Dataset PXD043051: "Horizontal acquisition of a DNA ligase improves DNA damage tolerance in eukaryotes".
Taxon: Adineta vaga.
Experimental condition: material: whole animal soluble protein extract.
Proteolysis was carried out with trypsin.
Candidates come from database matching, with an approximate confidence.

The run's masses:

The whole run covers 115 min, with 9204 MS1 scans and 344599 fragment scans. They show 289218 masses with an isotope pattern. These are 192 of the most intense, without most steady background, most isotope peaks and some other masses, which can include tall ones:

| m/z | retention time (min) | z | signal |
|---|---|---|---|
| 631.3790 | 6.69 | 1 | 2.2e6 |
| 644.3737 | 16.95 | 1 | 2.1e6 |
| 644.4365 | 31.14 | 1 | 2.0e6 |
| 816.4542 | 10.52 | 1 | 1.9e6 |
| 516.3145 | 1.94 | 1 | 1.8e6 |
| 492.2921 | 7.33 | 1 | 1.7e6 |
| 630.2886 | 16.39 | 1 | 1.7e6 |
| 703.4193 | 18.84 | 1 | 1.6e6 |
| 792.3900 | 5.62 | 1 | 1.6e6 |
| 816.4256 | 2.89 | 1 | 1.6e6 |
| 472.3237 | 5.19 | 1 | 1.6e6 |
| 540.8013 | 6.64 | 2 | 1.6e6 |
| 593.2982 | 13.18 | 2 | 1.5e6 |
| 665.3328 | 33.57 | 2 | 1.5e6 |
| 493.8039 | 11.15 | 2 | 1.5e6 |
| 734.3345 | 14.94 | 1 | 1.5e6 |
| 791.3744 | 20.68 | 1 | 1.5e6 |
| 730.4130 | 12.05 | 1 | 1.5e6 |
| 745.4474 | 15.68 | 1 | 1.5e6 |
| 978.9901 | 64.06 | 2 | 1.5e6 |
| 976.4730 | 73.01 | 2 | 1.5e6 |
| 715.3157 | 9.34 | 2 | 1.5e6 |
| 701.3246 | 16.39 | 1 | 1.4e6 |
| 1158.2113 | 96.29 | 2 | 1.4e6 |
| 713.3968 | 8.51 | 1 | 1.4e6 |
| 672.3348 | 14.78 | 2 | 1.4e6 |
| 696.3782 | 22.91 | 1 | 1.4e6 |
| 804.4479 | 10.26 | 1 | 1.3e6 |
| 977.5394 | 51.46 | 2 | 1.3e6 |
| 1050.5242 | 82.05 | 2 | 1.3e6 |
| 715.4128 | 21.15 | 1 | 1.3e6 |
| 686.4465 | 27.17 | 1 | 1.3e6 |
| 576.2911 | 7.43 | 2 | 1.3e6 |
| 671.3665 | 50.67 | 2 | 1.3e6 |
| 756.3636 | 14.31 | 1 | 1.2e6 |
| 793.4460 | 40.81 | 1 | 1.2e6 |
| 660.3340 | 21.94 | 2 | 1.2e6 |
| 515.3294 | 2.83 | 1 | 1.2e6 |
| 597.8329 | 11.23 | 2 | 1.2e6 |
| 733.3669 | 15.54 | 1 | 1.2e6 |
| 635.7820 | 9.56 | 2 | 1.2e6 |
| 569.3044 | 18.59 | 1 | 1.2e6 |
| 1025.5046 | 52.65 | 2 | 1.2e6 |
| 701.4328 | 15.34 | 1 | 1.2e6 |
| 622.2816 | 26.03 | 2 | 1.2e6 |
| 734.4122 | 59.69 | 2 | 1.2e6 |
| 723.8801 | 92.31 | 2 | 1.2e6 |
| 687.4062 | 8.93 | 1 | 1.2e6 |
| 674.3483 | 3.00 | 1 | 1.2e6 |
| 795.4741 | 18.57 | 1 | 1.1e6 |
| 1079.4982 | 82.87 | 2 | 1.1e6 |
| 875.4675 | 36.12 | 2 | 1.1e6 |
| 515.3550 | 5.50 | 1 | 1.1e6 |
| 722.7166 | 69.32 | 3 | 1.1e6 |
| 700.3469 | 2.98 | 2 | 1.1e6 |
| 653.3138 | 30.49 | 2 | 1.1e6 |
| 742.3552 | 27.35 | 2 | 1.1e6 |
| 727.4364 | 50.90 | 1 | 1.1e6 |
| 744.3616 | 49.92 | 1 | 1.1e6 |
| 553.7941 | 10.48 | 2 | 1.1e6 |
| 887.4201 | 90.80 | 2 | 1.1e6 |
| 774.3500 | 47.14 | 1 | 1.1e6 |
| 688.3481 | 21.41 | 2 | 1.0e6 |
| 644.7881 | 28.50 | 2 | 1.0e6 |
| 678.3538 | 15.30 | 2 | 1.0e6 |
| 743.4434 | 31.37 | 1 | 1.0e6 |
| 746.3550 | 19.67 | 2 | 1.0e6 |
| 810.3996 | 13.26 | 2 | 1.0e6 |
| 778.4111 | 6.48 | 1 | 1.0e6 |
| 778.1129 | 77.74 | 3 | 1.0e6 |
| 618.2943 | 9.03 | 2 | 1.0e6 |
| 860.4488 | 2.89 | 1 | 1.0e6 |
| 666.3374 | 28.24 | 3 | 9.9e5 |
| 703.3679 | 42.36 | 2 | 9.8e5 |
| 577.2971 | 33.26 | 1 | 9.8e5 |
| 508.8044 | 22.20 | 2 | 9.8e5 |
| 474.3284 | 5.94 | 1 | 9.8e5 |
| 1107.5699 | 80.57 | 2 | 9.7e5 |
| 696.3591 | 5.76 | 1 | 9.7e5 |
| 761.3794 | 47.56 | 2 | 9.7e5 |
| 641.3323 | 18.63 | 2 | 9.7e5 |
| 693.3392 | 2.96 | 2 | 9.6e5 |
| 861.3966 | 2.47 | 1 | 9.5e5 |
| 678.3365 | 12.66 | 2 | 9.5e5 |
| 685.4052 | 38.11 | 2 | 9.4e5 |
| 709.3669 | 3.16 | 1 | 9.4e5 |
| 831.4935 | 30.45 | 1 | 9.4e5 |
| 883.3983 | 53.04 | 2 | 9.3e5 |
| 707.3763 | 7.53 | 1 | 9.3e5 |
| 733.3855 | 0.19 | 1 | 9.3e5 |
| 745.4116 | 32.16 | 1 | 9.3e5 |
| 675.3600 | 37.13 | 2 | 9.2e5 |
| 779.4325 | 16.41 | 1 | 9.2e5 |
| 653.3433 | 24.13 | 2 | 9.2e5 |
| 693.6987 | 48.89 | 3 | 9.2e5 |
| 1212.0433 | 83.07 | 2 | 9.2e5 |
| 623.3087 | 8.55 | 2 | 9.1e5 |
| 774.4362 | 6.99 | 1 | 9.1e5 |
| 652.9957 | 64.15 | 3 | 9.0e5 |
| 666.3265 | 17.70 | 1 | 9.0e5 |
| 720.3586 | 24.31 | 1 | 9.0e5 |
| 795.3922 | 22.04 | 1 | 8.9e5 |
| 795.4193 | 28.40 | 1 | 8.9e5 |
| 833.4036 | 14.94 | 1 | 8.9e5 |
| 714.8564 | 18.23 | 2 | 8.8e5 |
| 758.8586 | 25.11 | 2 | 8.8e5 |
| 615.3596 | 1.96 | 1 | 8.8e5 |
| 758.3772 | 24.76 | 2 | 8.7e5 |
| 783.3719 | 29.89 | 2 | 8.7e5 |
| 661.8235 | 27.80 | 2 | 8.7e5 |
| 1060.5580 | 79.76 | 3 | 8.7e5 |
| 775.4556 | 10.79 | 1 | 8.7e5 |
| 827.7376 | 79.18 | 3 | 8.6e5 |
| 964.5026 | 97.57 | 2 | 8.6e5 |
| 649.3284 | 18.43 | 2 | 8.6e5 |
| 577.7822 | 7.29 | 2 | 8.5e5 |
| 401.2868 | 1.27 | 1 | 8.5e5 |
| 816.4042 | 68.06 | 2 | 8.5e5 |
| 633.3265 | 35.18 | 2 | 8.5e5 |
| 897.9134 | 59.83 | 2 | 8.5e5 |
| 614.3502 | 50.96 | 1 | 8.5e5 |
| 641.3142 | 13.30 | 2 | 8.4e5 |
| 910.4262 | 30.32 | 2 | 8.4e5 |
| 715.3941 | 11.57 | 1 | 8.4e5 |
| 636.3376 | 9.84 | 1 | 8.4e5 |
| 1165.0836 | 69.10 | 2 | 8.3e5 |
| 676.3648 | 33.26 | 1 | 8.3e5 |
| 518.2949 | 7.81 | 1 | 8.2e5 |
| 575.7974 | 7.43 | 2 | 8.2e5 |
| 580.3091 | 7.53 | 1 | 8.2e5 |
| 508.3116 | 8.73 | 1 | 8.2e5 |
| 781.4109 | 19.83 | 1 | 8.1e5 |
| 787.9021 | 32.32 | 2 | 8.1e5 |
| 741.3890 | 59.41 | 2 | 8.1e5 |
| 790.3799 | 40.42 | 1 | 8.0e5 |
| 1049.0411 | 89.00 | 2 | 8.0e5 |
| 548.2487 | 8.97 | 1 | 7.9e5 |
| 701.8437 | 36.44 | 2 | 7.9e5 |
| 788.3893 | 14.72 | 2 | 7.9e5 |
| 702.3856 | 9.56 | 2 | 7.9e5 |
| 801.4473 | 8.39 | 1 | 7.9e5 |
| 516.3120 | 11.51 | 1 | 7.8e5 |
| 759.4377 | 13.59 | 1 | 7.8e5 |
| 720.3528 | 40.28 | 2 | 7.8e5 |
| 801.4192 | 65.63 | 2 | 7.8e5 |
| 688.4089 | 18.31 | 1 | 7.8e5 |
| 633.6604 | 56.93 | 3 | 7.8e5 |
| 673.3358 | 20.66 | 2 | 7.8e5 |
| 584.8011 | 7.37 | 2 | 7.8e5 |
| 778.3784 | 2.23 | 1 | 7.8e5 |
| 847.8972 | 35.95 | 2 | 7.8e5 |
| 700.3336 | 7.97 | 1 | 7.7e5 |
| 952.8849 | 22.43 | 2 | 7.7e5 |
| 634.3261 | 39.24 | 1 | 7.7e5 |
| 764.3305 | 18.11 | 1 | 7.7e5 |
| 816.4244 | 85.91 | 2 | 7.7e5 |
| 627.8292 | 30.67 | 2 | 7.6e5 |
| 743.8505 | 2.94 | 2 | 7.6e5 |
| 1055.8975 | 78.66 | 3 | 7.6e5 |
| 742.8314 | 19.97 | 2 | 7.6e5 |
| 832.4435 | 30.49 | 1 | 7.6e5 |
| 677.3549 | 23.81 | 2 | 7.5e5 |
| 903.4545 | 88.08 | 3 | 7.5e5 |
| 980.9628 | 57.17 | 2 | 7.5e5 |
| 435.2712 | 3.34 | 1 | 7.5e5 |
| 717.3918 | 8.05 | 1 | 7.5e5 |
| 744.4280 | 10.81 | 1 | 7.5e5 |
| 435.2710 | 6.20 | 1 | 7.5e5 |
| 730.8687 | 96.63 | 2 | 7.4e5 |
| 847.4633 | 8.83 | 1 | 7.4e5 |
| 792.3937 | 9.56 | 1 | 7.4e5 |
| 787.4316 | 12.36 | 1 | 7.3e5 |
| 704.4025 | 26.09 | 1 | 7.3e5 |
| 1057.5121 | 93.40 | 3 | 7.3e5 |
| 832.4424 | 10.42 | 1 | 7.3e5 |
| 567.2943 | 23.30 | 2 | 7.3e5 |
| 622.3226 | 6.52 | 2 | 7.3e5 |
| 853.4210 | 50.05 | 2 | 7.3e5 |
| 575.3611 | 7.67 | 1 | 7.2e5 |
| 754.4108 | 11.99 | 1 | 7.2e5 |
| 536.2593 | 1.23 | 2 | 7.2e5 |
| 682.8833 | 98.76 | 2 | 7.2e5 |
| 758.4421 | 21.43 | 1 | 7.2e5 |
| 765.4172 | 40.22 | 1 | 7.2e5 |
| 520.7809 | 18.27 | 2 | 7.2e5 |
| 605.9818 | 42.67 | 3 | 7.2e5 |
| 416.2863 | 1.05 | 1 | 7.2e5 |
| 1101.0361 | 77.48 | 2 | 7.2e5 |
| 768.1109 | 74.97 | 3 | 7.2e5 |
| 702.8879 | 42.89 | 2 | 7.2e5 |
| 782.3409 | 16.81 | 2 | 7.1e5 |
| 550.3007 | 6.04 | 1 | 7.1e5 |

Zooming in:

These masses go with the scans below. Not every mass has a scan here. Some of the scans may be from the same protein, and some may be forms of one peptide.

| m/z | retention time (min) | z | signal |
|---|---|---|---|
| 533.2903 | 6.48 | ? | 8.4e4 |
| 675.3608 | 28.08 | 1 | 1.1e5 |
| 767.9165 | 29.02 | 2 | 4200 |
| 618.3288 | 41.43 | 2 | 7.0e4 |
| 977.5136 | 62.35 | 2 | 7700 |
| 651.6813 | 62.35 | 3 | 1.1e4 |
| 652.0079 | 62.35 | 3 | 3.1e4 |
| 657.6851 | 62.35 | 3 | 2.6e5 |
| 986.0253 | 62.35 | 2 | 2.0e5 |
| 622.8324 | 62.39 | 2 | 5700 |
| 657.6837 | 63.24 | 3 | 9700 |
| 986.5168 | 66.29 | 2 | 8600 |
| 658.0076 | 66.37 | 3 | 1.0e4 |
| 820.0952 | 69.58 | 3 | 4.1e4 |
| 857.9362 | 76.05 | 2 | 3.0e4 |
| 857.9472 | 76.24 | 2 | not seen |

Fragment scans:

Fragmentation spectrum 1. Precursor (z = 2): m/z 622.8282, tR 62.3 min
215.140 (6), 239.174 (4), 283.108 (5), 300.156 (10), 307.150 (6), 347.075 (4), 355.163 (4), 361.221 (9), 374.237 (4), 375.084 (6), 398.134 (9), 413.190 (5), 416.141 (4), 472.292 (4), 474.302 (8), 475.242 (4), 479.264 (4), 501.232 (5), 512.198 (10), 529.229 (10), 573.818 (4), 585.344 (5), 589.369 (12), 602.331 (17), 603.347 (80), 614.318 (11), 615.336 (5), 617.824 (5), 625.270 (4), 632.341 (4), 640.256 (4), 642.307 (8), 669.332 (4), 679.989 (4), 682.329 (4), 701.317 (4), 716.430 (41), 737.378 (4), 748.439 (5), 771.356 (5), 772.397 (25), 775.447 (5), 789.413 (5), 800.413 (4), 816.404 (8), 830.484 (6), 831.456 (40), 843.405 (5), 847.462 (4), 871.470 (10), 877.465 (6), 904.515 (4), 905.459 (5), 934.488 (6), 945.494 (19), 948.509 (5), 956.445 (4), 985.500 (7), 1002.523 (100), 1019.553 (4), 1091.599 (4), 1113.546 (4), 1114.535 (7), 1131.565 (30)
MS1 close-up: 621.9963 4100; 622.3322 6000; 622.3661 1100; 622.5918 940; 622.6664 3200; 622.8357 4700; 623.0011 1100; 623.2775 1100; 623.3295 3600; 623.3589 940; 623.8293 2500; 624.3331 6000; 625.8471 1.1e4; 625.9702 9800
Fragment ions: 215.140 (a2), 300.156 (b3), 361.221 (y3), 416.141 (internal EGND), 474.302 (y4), 501.232 (a5), 512.198 (b5-NH3), 529.229 (b5), 585.344 (y5-H2O), 603.347 (y5), 614.318 (prec-NH3^2), 642.307 (b6), 716.430 (y6), 771.356 (b7), 831.456 (y7), 945.494 (y8), 985.500 (y9-NH3), 1002.523 (y9), 1113.546 (y10-H2O), 1114.535 (y10-NH3), 1131.565 (y10)
Possible identities:
#1 LEGNDIELVSR, probability 99%

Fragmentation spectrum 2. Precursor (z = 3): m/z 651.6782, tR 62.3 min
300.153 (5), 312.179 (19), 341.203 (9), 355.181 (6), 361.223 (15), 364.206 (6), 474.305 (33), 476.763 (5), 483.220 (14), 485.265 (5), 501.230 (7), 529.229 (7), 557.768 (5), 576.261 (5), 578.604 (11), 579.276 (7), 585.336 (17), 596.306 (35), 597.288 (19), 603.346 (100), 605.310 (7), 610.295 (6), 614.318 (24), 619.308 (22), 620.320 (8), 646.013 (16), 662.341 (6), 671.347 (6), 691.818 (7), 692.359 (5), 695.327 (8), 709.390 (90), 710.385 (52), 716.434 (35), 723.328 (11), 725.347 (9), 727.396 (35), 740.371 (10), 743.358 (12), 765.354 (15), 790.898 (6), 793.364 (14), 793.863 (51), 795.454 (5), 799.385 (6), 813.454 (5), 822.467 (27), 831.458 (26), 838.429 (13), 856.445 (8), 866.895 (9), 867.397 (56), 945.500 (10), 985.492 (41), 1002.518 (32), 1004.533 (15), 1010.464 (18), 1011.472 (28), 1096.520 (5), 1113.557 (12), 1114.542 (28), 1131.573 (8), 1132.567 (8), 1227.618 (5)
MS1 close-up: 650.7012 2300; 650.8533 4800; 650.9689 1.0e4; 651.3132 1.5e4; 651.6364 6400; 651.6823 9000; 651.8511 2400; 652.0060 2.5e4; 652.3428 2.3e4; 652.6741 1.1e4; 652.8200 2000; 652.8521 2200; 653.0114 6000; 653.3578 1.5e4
Fragment ions: -
Possible identities: not identified

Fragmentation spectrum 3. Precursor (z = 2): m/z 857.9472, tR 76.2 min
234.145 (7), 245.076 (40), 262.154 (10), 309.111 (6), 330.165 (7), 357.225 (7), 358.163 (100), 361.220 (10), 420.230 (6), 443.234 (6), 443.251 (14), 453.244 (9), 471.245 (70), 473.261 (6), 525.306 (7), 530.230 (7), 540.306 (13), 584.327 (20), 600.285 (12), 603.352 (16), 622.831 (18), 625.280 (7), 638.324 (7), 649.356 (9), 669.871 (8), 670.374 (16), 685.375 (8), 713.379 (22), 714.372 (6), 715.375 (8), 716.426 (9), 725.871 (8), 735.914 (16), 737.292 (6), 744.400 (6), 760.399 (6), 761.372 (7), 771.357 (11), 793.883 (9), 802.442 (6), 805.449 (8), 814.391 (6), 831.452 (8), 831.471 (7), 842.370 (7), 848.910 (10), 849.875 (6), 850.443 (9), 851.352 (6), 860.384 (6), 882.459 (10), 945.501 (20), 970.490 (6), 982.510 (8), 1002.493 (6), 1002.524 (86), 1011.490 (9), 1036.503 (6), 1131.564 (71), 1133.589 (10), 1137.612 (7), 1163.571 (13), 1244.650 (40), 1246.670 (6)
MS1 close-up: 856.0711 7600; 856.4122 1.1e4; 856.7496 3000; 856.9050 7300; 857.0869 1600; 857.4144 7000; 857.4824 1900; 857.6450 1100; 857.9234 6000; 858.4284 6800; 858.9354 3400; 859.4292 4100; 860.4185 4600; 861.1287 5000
Compared with scan 1, the neutral mass is about 470.24 Da heavier. Recurring here: scan 1's y3, y5, y6, y7, y8, y9 and y10.
Fragment ions: 245.076 (b2), 262.154 (y2), 330.165 (a3), 358.163 (b3), 361.220 (y3), 443.251 (a4), 471.245 (b4), 473.261 (y8^2), 584.327 (b5), 603.352 (y5), 622.831 (y11^2), 670.374 (y12-H2O^2), 685.375 (a6), 713.379 (b6), 716.426 (y6), 735.914 (y13^2), 831.452 (y7), 945.501 (y8), 1002.524 (y9), 1131.564 (y10), 1244.650 (y11)
Possible identities:
#1 DELILEGNDIELVSR, probability 99%

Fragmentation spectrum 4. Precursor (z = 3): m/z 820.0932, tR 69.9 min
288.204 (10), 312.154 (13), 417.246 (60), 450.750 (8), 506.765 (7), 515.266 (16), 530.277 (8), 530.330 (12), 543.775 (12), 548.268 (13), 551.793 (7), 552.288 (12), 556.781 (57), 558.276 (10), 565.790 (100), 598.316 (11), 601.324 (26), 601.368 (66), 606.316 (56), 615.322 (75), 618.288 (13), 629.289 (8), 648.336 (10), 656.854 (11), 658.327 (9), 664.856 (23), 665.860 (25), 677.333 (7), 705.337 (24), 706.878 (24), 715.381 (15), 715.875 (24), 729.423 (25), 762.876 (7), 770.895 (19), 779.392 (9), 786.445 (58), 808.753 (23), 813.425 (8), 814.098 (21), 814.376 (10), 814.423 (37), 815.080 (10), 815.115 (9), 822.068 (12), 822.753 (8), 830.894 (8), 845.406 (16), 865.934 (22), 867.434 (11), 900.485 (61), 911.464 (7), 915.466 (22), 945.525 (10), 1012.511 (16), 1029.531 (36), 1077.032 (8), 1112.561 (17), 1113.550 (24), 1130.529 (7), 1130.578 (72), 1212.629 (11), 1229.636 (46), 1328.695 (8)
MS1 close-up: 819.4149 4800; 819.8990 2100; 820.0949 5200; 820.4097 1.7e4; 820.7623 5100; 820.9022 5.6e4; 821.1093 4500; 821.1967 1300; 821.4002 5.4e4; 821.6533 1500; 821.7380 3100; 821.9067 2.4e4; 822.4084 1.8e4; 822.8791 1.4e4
Fragment ions: 288.204 (y2), 450.750 (y8^2), 506.765 (y9-NH3^2), 515.266 (b9^2), 530.277 (a5), 530.330 (y4), 556.781 (b10-H2O^2), 558.276 (b5), 565.790 (b10^2), 601.368 (y5), 606.316 (b11-H2O^2), 615.322 (b11^2), 664.856 (b12^2), 705.337 (b6), 706.878 (b13-NH3^2), 715.381 (b13^2), 729.423 (y6), 770.895 (b14-H2O^2), 786.445 (y7), 814.098 (prec-H2O^3), 814.423 (prec-NH3^3), 900.485 (y8), 915.466 (b8), 1012.511 (y9-NH3), 1029.531 (b9), 1077.032 (b20-H2O^2), 1112.561 (b10-H2O), 1113.550 (b10-NH3), 1130.578 (b10), 1212.629 (b11-NH3), 1229.636 (b11), 1328.695 (b12)
Possible identities:
#1 SVYAHFPINTVVTENGQAVE[Methyl]IR, probability 70%

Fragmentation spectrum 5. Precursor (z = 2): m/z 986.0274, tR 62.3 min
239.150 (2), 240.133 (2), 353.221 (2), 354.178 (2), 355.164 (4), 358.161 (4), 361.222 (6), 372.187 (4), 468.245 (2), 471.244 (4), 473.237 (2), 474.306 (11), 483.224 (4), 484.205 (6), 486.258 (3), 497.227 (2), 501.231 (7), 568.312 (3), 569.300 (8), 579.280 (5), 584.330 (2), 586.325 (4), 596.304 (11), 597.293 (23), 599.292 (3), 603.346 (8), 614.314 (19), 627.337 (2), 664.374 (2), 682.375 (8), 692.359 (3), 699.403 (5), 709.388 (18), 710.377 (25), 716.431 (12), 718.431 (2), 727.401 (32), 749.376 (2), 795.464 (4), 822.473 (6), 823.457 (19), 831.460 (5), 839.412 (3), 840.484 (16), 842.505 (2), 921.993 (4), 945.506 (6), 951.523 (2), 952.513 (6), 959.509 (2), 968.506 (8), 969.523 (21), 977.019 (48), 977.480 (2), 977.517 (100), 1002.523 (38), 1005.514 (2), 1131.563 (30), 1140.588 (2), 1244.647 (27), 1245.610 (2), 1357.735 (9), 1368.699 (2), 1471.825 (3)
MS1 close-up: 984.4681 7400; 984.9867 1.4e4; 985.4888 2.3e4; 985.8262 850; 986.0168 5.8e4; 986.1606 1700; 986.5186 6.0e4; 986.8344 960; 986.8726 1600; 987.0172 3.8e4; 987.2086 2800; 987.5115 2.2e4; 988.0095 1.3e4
Against scan 3, this peptide measures about 256.16 Da heavier. Recurring here: scan 3's y3, y5, y6, y7, y8, y9, y10 and y11. Shifted by that mass: scan 3's b2 to 501.231 (b4 here), b3 to 614.314 (b5 here), b4 to 727.401 (b6 here), b5 to 840.484 (b7 here), b6 to 969.523 (b8 here).
Fragment ions: 239.150 (b2-H2O), 240.133 (b2-NH3), 354.178 (b3-H2O), 355.164 (b3-NH3), 358.161 (internal DEL), 361.222 (y3), 372.187 (b3), 471.244 (internal DELI), 473.237 (a4), 474.306 (y4), 483.224 (b4-H2O), 484.205 (b4-NH3), 486.258 (internal KDEL), 501.231 (b4), 586.325 (y5-NH3), 596.304 (b5-H2O), 597.293 (b5-NH3), 603.346 (y5), 614.314 (b5), 699.403 (y6-NH3), 709.388 (b6-H2O), 710.377 (b6-NH3), 716.431 (y6), 727.401 (b6), 749.376 (b13^2), 822.473 (b7-H2O), 823.457 (b7-NH3), 831.460 (y7), 840.484 (b7), 921.993 (y16^2), 945.506 (y8), 951.523 (b8-H2O), 952.513 (b8-NH3), 969.523 (b8), 977.019 (prec-H2O^2), 977.517 (prec-NH3^2), 1002.523 (y9), 1131.563 (y10), 1140.588 (b10), 1244.647 (y11), 1357.735 (y12), 1368.699 (b12)
Possible identities:
#1 QKDELILEGNDIELVSR, probability 99%

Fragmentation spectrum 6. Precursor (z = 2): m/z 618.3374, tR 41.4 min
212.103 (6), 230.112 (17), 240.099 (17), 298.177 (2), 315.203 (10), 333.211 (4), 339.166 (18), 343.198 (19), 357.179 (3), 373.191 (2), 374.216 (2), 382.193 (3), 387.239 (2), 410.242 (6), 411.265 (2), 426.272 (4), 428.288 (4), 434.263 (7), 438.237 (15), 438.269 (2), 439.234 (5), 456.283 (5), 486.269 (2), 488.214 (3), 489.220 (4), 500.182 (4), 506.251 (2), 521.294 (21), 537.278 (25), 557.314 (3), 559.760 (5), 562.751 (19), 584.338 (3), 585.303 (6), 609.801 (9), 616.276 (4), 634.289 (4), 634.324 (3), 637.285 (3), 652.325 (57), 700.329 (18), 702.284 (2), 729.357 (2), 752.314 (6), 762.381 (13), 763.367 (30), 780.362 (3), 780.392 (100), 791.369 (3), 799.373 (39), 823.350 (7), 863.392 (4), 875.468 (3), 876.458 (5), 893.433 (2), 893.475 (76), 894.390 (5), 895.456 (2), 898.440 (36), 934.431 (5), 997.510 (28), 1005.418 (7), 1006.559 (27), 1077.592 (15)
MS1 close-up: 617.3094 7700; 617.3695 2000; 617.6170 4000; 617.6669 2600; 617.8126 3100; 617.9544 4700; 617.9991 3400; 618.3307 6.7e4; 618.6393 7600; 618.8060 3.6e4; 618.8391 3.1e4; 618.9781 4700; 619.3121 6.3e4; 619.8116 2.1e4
Fragment ions: 212.103 (b3-H2O), 230.112 (b3), 315.203 (y3-H2O), 333.211 (y3), 343.198 (b4), 373.191 (internal IQM), 382.193 (y7-NH3^2), 426.272 (internal ALIQ), 428.288 (a5), 434.263 (y4), 438.237 (y8-H2O^2), 438.269 (b5-H2O), 456.283 (b5), 521.294 (y5), 584.338 (b6), 634.324 (y6-H2O), 652.325 (y6), 762.381 (y7-H2O), 763.367 (y7-NH3), 780.392 (y7), 875.468 (y8-H2O), 876.458 (y8-NH3), 893.475 (y8), 1006.559 (y9), 1077.592 (y10)
Possible identities:
#1 SAALIQMSTSVK, probability 99%

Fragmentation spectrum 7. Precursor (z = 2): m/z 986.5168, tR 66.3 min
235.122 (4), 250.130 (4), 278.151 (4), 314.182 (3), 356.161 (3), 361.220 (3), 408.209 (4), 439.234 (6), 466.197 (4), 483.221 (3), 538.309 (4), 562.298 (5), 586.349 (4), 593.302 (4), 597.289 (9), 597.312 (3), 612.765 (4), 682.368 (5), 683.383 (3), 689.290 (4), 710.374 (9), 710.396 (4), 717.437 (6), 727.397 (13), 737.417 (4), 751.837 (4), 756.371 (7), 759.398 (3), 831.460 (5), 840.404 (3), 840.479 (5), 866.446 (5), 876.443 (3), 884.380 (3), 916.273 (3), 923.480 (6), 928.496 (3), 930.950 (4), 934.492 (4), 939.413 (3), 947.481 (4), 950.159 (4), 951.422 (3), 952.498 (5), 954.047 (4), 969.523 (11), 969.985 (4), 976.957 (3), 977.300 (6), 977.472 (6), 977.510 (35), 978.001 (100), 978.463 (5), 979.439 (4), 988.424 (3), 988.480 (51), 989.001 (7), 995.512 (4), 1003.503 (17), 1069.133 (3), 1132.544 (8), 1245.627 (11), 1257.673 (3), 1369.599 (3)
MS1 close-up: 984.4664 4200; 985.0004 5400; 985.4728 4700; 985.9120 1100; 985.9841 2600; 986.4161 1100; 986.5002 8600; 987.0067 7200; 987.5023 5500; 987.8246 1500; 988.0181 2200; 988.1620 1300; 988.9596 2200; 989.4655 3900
Relative to scan 5, the neutral mass is about 0.98 Da heavier. Shared peaks include that scan's b6, b7, b8, y3 and y7. Shifted by that mass: that scan's y9 to 1003.503, y10 to 1132.544, y11 to 1245.627.
Fragment ions: 361.220 (y3), 483.221 (b4-H2O), 597.289 (b5-NH3), 710.374 (b6-NH3), 727.397 (b6), 831.460 (y7), 840.479 (b7), 952.498 (b8-NH3), 969.523 (b8), 977.510 (prec-H2O^2), 978.001 (prec-NH3^2), 1003.503 (y9), 1132.544 (y10), 1245.627 (y11)
Possible identities:
#1 QKDELILEGN[Deamidated]DIELVSR, probability 75%

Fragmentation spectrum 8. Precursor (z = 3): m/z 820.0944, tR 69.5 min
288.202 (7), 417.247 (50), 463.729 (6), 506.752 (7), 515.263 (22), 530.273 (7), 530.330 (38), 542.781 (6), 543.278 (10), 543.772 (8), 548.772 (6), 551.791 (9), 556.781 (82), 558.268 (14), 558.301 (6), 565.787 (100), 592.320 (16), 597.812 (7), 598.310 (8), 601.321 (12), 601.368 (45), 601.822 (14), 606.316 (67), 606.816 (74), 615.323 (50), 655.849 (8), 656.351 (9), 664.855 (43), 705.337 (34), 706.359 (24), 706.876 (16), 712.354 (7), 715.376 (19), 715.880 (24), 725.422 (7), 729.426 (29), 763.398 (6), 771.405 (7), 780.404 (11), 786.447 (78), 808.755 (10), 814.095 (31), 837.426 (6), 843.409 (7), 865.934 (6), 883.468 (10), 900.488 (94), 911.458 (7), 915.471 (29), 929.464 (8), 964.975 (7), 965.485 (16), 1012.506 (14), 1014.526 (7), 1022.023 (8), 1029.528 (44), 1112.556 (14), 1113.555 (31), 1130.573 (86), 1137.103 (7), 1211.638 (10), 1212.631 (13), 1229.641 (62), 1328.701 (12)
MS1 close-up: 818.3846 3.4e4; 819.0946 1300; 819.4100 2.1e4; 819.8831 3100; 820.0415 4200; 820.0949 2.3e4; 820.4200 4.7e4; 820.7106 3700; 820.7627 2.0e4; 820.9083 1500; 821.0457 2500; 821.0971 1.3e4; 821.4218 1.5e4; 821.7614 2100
Fragment ions: 288.202 (y2), 506.752 (b9-NH3^2), 515.263 (b9^2), 530.273 (a5), 530.330 (y4), 556.781 (b10-H2O^2), 558.268 (b5), 565.787 (b10^2), 601.368 (y5), 606.316 (b11-H2O^2), 606.816 (b11-NH3^2), 615.323 (b11^2), 655.849 (b12-H2O^2), 656.351 (b12-NH3^2), 664.855 (b12^2), 705.337 (b6), 715.376 (b13^2), 715.880 (b13^2 13C), 729.426 (y6), 763.398 (y14-H2O^2), 786.447 (y7), 814.095 (prec-H2O^3), 883.468 (y8-NH3), 900.488 (y8), 915.471 (b8), 929.464 (b17^2), 964.975 (b18^2), 1014.526 (b19^2), 1029.528 (b9), 1112.556 (b10-H2O), 1130.573 (b10), 1211.638 (b11-H2O), 1212.631 (y11-NH3), 1229.641 (b11), 1328.701 (b12)
Possible identities:
#1 SVYAHFPINTVVTENGQAVE[Methyl]IR, probability 70%

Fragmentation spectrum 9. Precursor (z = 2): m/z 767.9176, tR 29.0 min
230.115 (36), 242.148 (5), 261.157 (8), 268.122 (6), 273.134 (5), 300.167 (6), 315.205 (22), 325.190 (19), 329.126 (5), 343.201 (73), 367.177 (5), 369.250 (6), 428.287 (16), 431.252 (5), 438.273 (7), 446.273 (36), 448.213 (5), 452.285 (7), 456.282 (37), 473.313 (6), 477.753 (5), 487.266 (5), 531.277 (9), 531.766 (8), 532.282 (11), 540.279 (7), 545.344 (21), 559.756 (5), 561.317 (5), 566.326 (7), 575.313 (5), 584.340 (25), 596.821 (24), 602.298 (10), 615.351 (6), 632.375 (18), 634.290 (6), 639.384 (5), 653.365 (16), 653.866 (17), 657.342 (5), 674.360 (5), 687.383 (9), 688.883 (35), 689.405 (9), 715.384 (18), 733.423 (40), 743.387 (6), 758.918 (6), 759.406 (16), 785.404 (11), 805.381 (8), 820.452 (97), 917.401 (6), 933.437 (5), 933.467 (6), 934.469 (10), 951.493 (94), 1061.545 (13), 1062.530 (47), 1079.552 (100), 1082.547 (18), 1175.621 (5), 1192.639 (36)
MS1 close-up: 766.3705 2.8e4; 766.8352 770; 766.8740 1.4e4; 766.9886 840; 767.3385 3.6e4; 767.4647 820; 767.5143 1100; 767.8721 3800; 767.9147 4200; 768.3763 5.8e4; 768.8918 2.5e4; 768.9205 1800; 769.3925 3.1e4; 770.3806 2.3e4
Compared with scan 6, this peptide measures about 299.16 Da heavier. The peaks in common include that scan's b3, b4, b5 and b6. Moved by the same mass: that scan's y3 to 632.375 (y5 here), y4 to 733.423 (y6 here), y5 to 820.452 (y7 here), y6 to 951.493 (y8 here), y7 to 1079.552 (y9 here).
Fragment ions: 230.115 (b3), 261.157 (y2), 300.167 (internal K[Carbamidomethyl]N), 315.205 (a4), 325.190 (b4-H2O), 343.201 (b4), 369.250 (internal AALI), 428.287 (a5), 438.273 (b5-H2O), 446.273 (y3), 456.282 (b5), 531.277 (y9-H2O^2), 531.766 (y9-NH3^2), 540.279 (y9^2), 545.344 (y4), 566.326 (b6-H2O), 584.340 (b6), 596.821 (y10^2), 615.351 (y5-NH3), 632.375 (y5), 653.365 (y11^2), 653.866 (y11^2 13C), 687.383 (a7), 688.883 (y12^2), 715.384 (b7), 733.423 (y6), 758.918 (prec-H2O^2), 759.406 (prec-NH3^2), 820.452 (y7), 934.469 (y8-NH3), 951.493 (y8), 1061.545 (y9-H2O), 1062.530 (y9-NH3), 1079.552 (y9), 1175.621 (y10-NH3), 1192.639 (y10)
Possible identities:
#1 SAALIQMSTSVK[Carbamidomethyl]NK, probability 85%

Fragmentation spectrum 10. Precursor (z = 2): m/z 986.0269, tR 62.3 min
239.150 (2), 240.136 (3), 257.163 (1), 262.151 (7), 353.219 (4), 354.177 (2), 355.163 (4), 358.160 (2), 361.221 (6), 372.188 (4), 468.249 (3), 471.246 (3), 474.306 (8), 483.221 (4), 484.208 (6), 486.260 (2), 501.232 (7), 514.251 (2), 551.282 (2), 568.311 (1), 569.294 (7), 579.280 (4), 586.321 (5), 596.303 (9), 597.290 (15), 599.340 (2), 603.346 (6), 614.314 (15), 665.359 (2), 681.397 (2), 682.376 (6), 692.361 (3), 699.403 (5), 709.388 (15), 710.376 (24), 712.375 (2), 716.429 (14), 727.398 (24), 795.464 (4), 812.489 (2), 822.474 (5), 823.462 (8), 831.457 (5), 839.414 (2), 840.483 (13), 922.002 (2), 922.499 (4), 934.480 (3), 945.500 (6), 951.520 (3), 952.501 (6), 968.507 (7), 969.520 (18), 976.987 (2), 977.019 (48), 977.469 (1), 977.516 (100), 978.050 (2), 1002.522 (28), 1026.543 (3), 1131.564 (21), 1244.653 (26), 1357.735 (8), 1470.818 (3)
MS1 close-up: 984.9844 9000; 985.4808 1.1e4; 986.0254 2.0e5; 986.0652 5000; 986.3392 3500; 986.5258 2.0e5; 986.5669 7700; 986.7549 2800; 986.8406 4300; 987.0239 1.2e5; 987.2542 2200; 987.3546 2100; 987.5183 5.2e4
Same precursor as scan 5 and at about the same time. Shared peaks include that scan's y6, y7, y8, y9, y10, y11, y12 and y16^2.
Fragment ions: 239.150 (b2-H2O), 240.136 (b2-NH3), 257.163 (b2), 262.151 (y2), 354.177 (b3-H2O), 355.163 (b3-NH3), 358.160 (internal DEL), 361.221 (y3), 372.188 (b3), 471.246 (internal DELI), 474.306 (y4), 483.221 (b4-H2O), 484.208 (b4-NH3), 486.260 (internal KDEL), 501.232 (b4), 586.321 (y5-NH3), 596.303 (b5-H2O), 597.290 (b5-NH3), 603.346 (y5), 614.314 (b5), 699.403 (y6-NH3), 709.388 (b6-H2O), 710.376 (b6-NH3), 716.429 (y6), 727.398 (b6), 812.489 (a7), 822.474 (b7-H2O), 823.462 (b7-NH3), 831.457 (y7), 840.483 (b7), 922.002 (y16^2), 922.499 (y16^2 13C), 945.500 (y8), 951.520 (b8-H2O), 952.501 (b8-NH3), 969.520 (b8), 977.019 (prec-H2O^2), 977.516 (prec-NH3^2), 1002.522 (y9), 1026.543 (b9), 1131.564 (y10), 1244.653 (y11), 1357.735 (y12), 1470.818 (y13)
Possible identities:
#1 QKDELILEGNDIELVSR, probability 99%

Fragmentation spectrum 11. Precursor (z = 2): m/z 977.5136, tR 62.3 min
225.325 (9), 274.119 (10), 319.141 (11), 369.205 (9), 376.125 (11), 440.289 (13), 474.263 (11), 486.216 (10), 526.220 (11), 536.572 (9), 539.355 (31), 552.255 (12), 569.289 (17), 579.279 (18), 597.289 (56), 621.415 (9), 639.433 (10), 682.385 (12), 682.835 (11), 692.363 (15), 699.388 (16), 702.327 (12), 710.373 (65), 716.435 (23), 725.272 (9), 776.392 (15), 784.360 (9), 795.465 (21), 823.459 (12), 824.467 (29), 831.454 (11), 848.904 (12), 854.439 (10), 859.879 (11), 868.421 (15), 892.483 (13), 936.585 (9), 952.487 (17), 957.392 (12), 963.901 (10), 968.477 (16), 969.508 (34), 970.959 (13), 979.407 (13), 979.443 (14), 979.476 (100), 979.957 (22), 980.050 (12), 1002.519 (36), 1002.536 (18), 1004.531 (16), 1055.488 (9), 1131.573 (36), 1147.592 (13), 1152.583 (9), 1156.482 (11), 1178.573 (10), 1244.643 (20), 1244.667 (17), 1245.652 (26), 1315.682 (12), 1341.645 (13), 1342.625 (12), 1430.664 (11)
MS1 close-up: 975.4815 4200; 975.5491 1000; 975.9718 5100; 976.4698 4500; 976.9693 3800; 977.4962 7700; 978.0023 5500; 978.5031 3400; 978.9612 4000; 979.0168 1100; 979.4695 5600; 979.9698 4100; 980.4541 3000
Relative to scan 10, the neutral mass is about 17.03 Da lighter. Recurring here: that scan's y6, y7, y9, y10 and y11. Shifted by that mass: that scan's b5 to 597.289, b6 to 710.373, b7 to 823.459, b8 to 952.487.
Fragment ions: 579.279 (b5-H2O), 597.289 (b5), 692.363 (b6-H2O), 710.373 (b6), 716.435 (y6), 795.465 (a7), 823.459 (b7), 831.454 (y7), 952.487 (b8), 1002.519 (y9), 1131.573 (y10), 1244.643 (y11), 1245.652 (y11 13C)
Possible identities:
#1 [Gln->pyro-Glu]-QKDELILEGNDIELVSR, probability 90%

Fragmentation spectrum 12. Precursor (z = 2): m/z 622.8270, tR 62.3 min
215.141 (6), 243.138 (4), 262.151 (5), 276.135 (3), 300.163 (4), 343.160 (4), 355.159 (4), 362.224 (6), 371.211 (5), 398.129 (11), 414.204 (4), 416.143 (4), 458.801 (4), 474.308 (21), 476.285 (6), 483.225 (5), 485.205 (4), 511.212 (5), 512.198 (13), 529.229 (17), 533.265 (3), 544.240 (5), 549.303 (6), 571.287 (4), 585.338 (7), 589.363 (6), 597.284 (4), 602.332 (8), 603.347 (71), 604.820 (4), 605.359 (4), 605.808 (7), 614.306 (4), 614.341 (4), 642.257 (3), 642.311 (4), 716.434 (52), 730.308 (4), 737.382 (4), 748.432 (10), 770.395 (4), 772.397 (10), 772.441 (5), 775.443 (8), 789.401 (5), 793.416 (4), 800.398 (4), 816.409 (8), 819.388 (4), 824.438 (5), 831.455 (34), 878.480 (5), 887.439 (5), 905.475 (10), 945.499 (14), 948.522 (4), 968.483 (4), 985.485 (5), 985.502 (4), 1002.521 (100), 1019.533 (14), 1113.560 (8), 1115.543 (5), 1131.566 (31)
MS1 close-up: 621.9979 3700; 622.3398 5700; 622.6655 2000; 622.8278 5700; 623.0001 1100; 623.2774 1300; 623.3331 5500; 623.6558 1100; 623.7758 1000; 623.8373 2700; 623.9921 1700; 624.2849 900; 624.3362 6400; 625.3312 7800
The same precursor as scan 1 and at about the same time. Shared peaks include scan 1's b6, y4, y5, y6, y7, y8, y9 and y10.
Fragment ions: 215.141 (a2), 243.138 (b2), 262.151 (y2), 343.160 (internal NDI), 414.204 (b4), 416.143 (internal EGND), 474.308 (y4), 511.212 (b5-H2O), 512.198 (b5-NH3), 529.229 (b5), 585.338 (y5-H2O), 603.347 (y5), 614.306 (prec-NH3^2), 642.311 (b6), 716.434 (y6), 831.455 (y7), 945.499 (y8), 985.502 (y9-NH3), 1002.521 (y9), 1113.560 (y10-H2O), 1131.566 (y10)
Possible identities:
#1 LEGNDIELVSR, probability 99%

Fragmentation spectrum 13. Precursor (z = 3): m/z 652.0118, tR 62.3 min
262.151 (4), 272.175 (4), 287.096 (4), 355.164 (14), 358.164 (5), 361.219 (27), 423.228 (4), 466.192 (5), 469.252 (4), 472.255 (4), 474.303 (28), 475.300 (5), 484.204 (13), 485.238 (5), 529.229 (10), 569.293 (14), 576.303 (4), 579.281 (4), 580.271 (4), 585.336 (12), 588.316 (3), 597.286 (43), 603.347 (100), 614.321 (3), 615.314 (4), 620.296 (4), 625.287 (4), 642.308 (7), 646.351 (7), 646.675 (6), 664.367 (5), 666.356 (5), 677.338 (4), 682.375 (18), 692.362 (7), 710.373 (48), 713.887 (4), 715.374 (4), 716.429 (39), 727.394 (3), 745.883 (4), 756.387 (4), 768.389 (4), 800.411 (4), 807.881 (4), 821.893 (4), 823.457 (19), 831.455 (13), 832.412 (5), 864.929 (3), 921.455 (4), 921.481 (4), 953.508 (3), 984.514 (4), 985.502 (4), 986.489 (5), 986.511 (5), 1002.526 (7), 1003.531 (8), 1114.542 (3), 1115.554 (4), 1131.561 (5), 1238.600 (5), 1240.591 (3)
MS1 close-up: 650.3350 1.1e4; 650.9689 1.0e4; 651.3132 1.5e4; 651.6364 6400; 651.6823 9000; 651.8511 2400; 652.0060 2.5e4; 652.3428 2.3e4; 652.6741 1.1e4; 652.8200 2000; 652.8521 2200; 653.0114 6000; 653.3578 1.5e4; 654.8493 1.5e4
Same neutral mass as scan 11, at another charge and at about the same time. Shared peaks include scan 11's b5, b6, b7, y6, y7, y9 and y10.
Fragment ions: 262.151 (y2), 355.164 (b3), 358.164 (internal DEL), 361.219 (y3), 466.192 (b4-H2O), 474.303 (y4), 484.204 (b4), 569.293 (a5), 579.281 (b5-H2O), 585.336 (y5-H2O), 597.286 (b5), 603.347 (y5), 614.321 (y11-NH3^2), 682.375 (a6), 692.362 (b6-H2O), 710.373 (b6), 716.429 (y6), 727.394 (y13-NH3^2), 823.457 (b7), 831.455 (y7), 984.514 (y9-H2O), 985.502 (y9-NH3), 1002.526 (y9), 1003.531 (y9 13C), 1114.542 (y10-NH3), 1115.554 (y10-NH3 13C), 1131.561 (y10), 1238.600 (b11)
Possible identities:
#1 [Gln->pyro-Glu]-QKDELILEGNDIELVSR, probability 99%

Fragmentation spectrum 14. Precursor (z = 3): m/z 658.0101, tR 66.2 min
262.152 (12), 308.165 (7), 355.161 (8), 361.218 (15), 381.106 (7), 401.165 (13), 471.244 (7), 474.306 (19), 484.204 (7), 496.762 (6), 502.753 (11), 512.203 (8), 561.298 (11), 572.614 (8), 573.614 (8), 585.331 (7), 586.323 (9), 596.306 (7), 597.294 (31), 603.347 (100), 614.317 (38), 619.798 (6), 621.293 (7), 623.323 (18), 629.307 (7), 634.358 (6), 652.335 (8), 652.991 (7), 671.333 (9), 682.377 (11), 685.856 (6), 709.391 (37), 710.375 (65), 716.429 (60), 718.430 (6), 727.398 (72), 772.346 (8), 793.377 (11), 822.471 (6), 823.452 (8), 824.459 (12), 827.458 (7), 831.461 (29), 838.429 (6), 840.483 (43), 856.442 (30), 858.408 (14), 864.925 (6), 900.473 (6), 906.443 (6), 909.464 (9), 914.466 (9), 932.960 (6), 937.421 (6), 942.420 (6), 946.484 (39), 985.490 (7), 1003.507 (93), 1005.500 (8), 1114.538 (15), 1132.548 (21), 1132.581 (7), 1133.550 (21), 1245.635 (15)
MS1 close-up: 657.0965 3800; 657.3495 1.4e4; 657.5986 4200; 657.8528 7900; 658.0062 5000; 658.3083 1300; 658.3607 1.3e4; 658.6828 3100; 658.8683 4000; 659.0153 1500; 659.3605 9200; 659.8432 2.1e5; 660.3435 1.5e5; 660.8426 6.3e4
Compared with scan 5, the neutral mass is about 0.97 Da heavier. The peaks in common include that scan's b5, b6, b7, y3, y4, y5, y6 and y7. Moved by the same mass: scan 5's y8 to 946.484, y9 to 1003.507, y10 to 1132.548, y11 to 1245.635.
Fragment ions: 262.152 (y2), 355.161 (b3-NH3), 361.218 (y3), 401.165 (internal GN[Deamidated]DI), 471.244 (internal DELI), 474.306 (y4), 484.204 (b4-NH3), 585.331 (y5-H2O), 586.323 (y5-NH3), 596.306 (b5-H2O), 597.294 (b5-NH3), 603.347 (y5), 614.317 (b5), 619.798 (b11-H2O^2), 623.323 (y11^2), 652.335 (prec-NH3^3), 709.391 (b6-H2O), 710.375 (b6-NH3), 716.429 (y6), 727.398 (b6), 822.471 (b7-H2O), 823.452 (b7-NH3), 831.461 (y7), 840.483 (b7), 946.484 (y8), 985.490 (y9-H2O), 1003.507 (y9), 1114.538 (y10-H2O), 1132.548 (y10), 1133.550 (y10 13C), 1245.635 (y11)
Possible identities:
#1 QKDELILEGN[Deamidated]DIELVSR, probability 99%

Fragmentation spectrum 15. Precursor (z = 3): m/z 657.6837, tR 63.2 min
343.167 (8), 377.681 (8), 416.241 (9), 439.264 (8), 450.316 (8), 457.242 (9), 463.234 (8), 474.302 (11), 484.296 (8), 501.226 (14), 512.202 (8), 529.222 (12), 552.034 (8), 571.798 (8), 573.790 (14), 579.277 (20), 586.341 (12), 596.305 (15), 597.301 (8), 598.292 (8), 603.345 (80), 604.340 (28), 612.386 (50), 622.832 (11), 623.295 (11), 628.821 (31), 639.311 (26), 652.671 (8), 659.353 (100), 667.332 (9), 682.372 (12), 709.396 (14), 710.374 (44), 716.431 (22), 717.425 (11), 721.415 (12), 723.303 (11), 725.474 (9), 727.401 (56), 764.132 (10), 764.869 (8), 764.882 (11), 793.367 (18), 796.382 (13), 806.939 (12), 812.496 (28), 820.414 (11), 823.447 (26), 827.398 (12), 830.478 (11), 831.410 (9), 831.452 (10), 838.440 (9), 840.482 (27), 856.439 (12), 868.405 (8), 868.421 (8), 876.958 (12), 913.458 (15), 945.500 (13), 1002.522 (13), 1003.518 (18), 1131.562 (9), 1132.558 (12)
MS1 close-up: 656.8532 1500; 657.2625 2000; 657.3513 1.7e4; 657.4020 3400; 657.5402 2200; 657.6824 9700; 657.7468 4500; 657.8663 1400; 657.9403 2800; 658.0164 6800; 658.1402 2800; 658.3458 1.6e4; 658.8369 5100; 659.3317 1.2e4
The same neutral mass as scan 10, at another charge. Shared peaks include scan 10's b7, y4, y5, y6, y7, y8, y9 and y10.
Fragment ions: 474.302 (y4), 501.226 (b4), 596.305 (b5-H2O), 603.345 (y5), 622.832 (y11^2), 710.374 (b6-NH3), 716.431 (y6), 727.401 (b6), 831.452 (y7), 840.482 (b7), 945.500 (y8), 1002.522 (y9), 1131.562 (y10), 1132.558 (y10 13C)
Possible identities:
#1 QKDELILEGNDIELVSR, probability 99%

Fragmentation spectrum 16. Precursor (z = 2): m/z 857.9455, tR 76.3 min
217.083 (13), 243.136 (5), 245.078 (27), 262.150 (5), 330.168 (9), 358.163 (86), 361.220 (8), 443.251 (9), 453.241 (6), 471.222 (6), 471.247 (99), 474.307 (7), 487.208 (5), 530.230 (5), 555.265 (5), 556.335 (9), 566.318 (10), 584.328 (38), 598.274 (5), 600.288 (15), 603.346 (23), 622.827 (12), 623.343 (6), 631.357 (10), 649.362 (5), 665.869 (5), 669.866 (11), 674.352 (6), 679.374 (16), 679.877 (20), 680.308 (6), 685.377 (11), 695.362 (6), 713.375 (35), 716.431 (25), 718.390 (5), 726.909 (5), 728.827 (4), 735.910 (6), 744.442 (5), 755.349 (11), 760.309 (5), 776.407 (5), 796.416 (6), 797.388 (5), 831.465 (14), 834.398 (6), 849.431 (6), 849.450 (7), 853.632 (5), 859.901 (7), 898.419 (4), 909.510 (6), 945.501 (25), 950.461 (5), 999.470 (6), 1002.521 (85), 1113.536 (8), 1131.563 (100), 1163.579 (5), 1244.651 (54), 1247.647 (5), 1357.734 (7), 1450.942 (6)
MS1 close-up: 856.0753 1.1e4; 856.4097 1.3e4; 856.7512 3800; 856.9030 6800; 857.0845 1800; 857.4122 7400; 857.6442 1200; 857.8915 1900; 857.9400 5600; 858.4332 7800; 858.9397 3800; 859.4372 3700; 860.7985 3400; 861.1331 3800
Same precursor as scan 3 and at about the same time. Shared peaks include scan 3's y6, y7, y8, y9, y10, y11, y11^2 and y13^2.
Fragment ions: 217.083 (a2), 243.136 (internal EL), 245.078 (b2), 262.150 (y2), 330.168 (a3), 358.163 (b3), 361.220 (y3), 443.251 (a4), 453.241 (b4-H2O), 471.247 (b4), 474.307 (y4), 556.335 (a5), 566.318 (b5-H2O), 584.328 (b5), 603.346 (y5), 622.827 (y11^2), 679.374 (y12^2), 679.877 (y12^2 13C), 685.377 (a6), 695.362 (b6-H2O), 713.375 (b6), 716.431 (y6), 726.909 (y13-H2O^2), 735.910 (y13^2), 831.465 (y7), 849.431 (prec-NH3^2), 945.501 (y8), 999.470 (b9), 1002.521 (y9), 1131.563 (y10), 1244.651 (y11), 1357.734 (y12)
Possible identities:
#1 DELILEGNDIELVSR, probability 99%

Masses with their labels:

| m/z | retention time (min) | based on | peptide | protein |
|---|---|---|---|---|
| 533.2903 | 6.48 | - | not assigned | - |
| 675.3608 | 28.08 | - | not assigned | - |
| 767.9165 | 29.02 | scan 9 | SAALIQMSTSVK[Carbamidomethyl]NK | Large ribosomal subunit protein uL6 (A0A814TMC2) |
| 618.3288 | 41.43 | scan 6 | SAALIQMSTSVK | Large ribosomal subunit protein uL6 (A0A814TMC2) |
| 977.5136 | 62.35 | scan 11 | [Gln->pyro-Glu]-QKDELILEGNDIELVSR | Large ribosomal subunit protein uL6 (A0A814TMC2) |
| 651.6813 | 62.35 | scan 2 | not assigned | - |
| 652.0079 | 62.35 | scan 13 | [Gln->pyro-Glu]-QKDELILEGNDIELVSR | Large ribosomal subunit protein uL6 (A0A814TMC2) |
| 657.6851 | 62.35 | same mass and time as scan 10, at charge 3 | QKDELILEGNDIELVSR | Large ribosomal subunit protein uL6 (A0A814TMC2) |
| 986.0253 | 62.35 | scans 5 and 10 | QKDELILEGNDIELVSR | Large ribosomal subunit protein uL6 (A0A814TMC2) |
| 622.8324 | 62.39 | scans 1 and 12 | LEGNDIELVSR | Large ribosomal subunit protein uL6 (A0A814TMC2) |
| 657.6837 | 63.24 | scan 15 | QKDELILEGNDIELVSR | Large ribosomal subunit protein uL6 (A0A814TMC2) |
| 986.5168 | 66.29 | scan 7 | QKDELILEGN[Deamidated]DIELVSR (uncertain) | Large ribosomal subunit protein uL6 (A0A814TMC2), if the peptide is right |
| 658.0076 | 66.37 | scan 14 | QKDELILEGN[Deamidated]DIELVSR | Large ribosomal subunit protein uL6 (A0A814TMC2) |
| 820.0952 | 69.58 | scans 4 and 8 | SVYAHFPINTVVTENGQAVE[Methyl]IR (uncertain) | Large ribosomal subunit protein uL6 (A0A814TMC2), if the peptide is right |
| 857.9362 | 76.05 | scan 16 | DELILEGNDIELVSR | Large ribosomal subunit protein uL6 (A0A814TMC2) |
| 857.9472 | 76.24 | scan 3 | DELILEGNDIELVSR | Large ribosomal subunit protein uL6 (A0A814TMC2) |

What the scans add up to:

- Scans 1, 3, 5, 6, 9, 10, 11, 12, 13, 14, 15 and 16: 5 peptides of Large ribosomal subunit protein uL6 (EDS130_LOCUS23636, A0A814TMC2, Adineta ricciae). These scans cover residues 138-168 of its 188 residues. Scans 4, 7 and 8 may belong here too.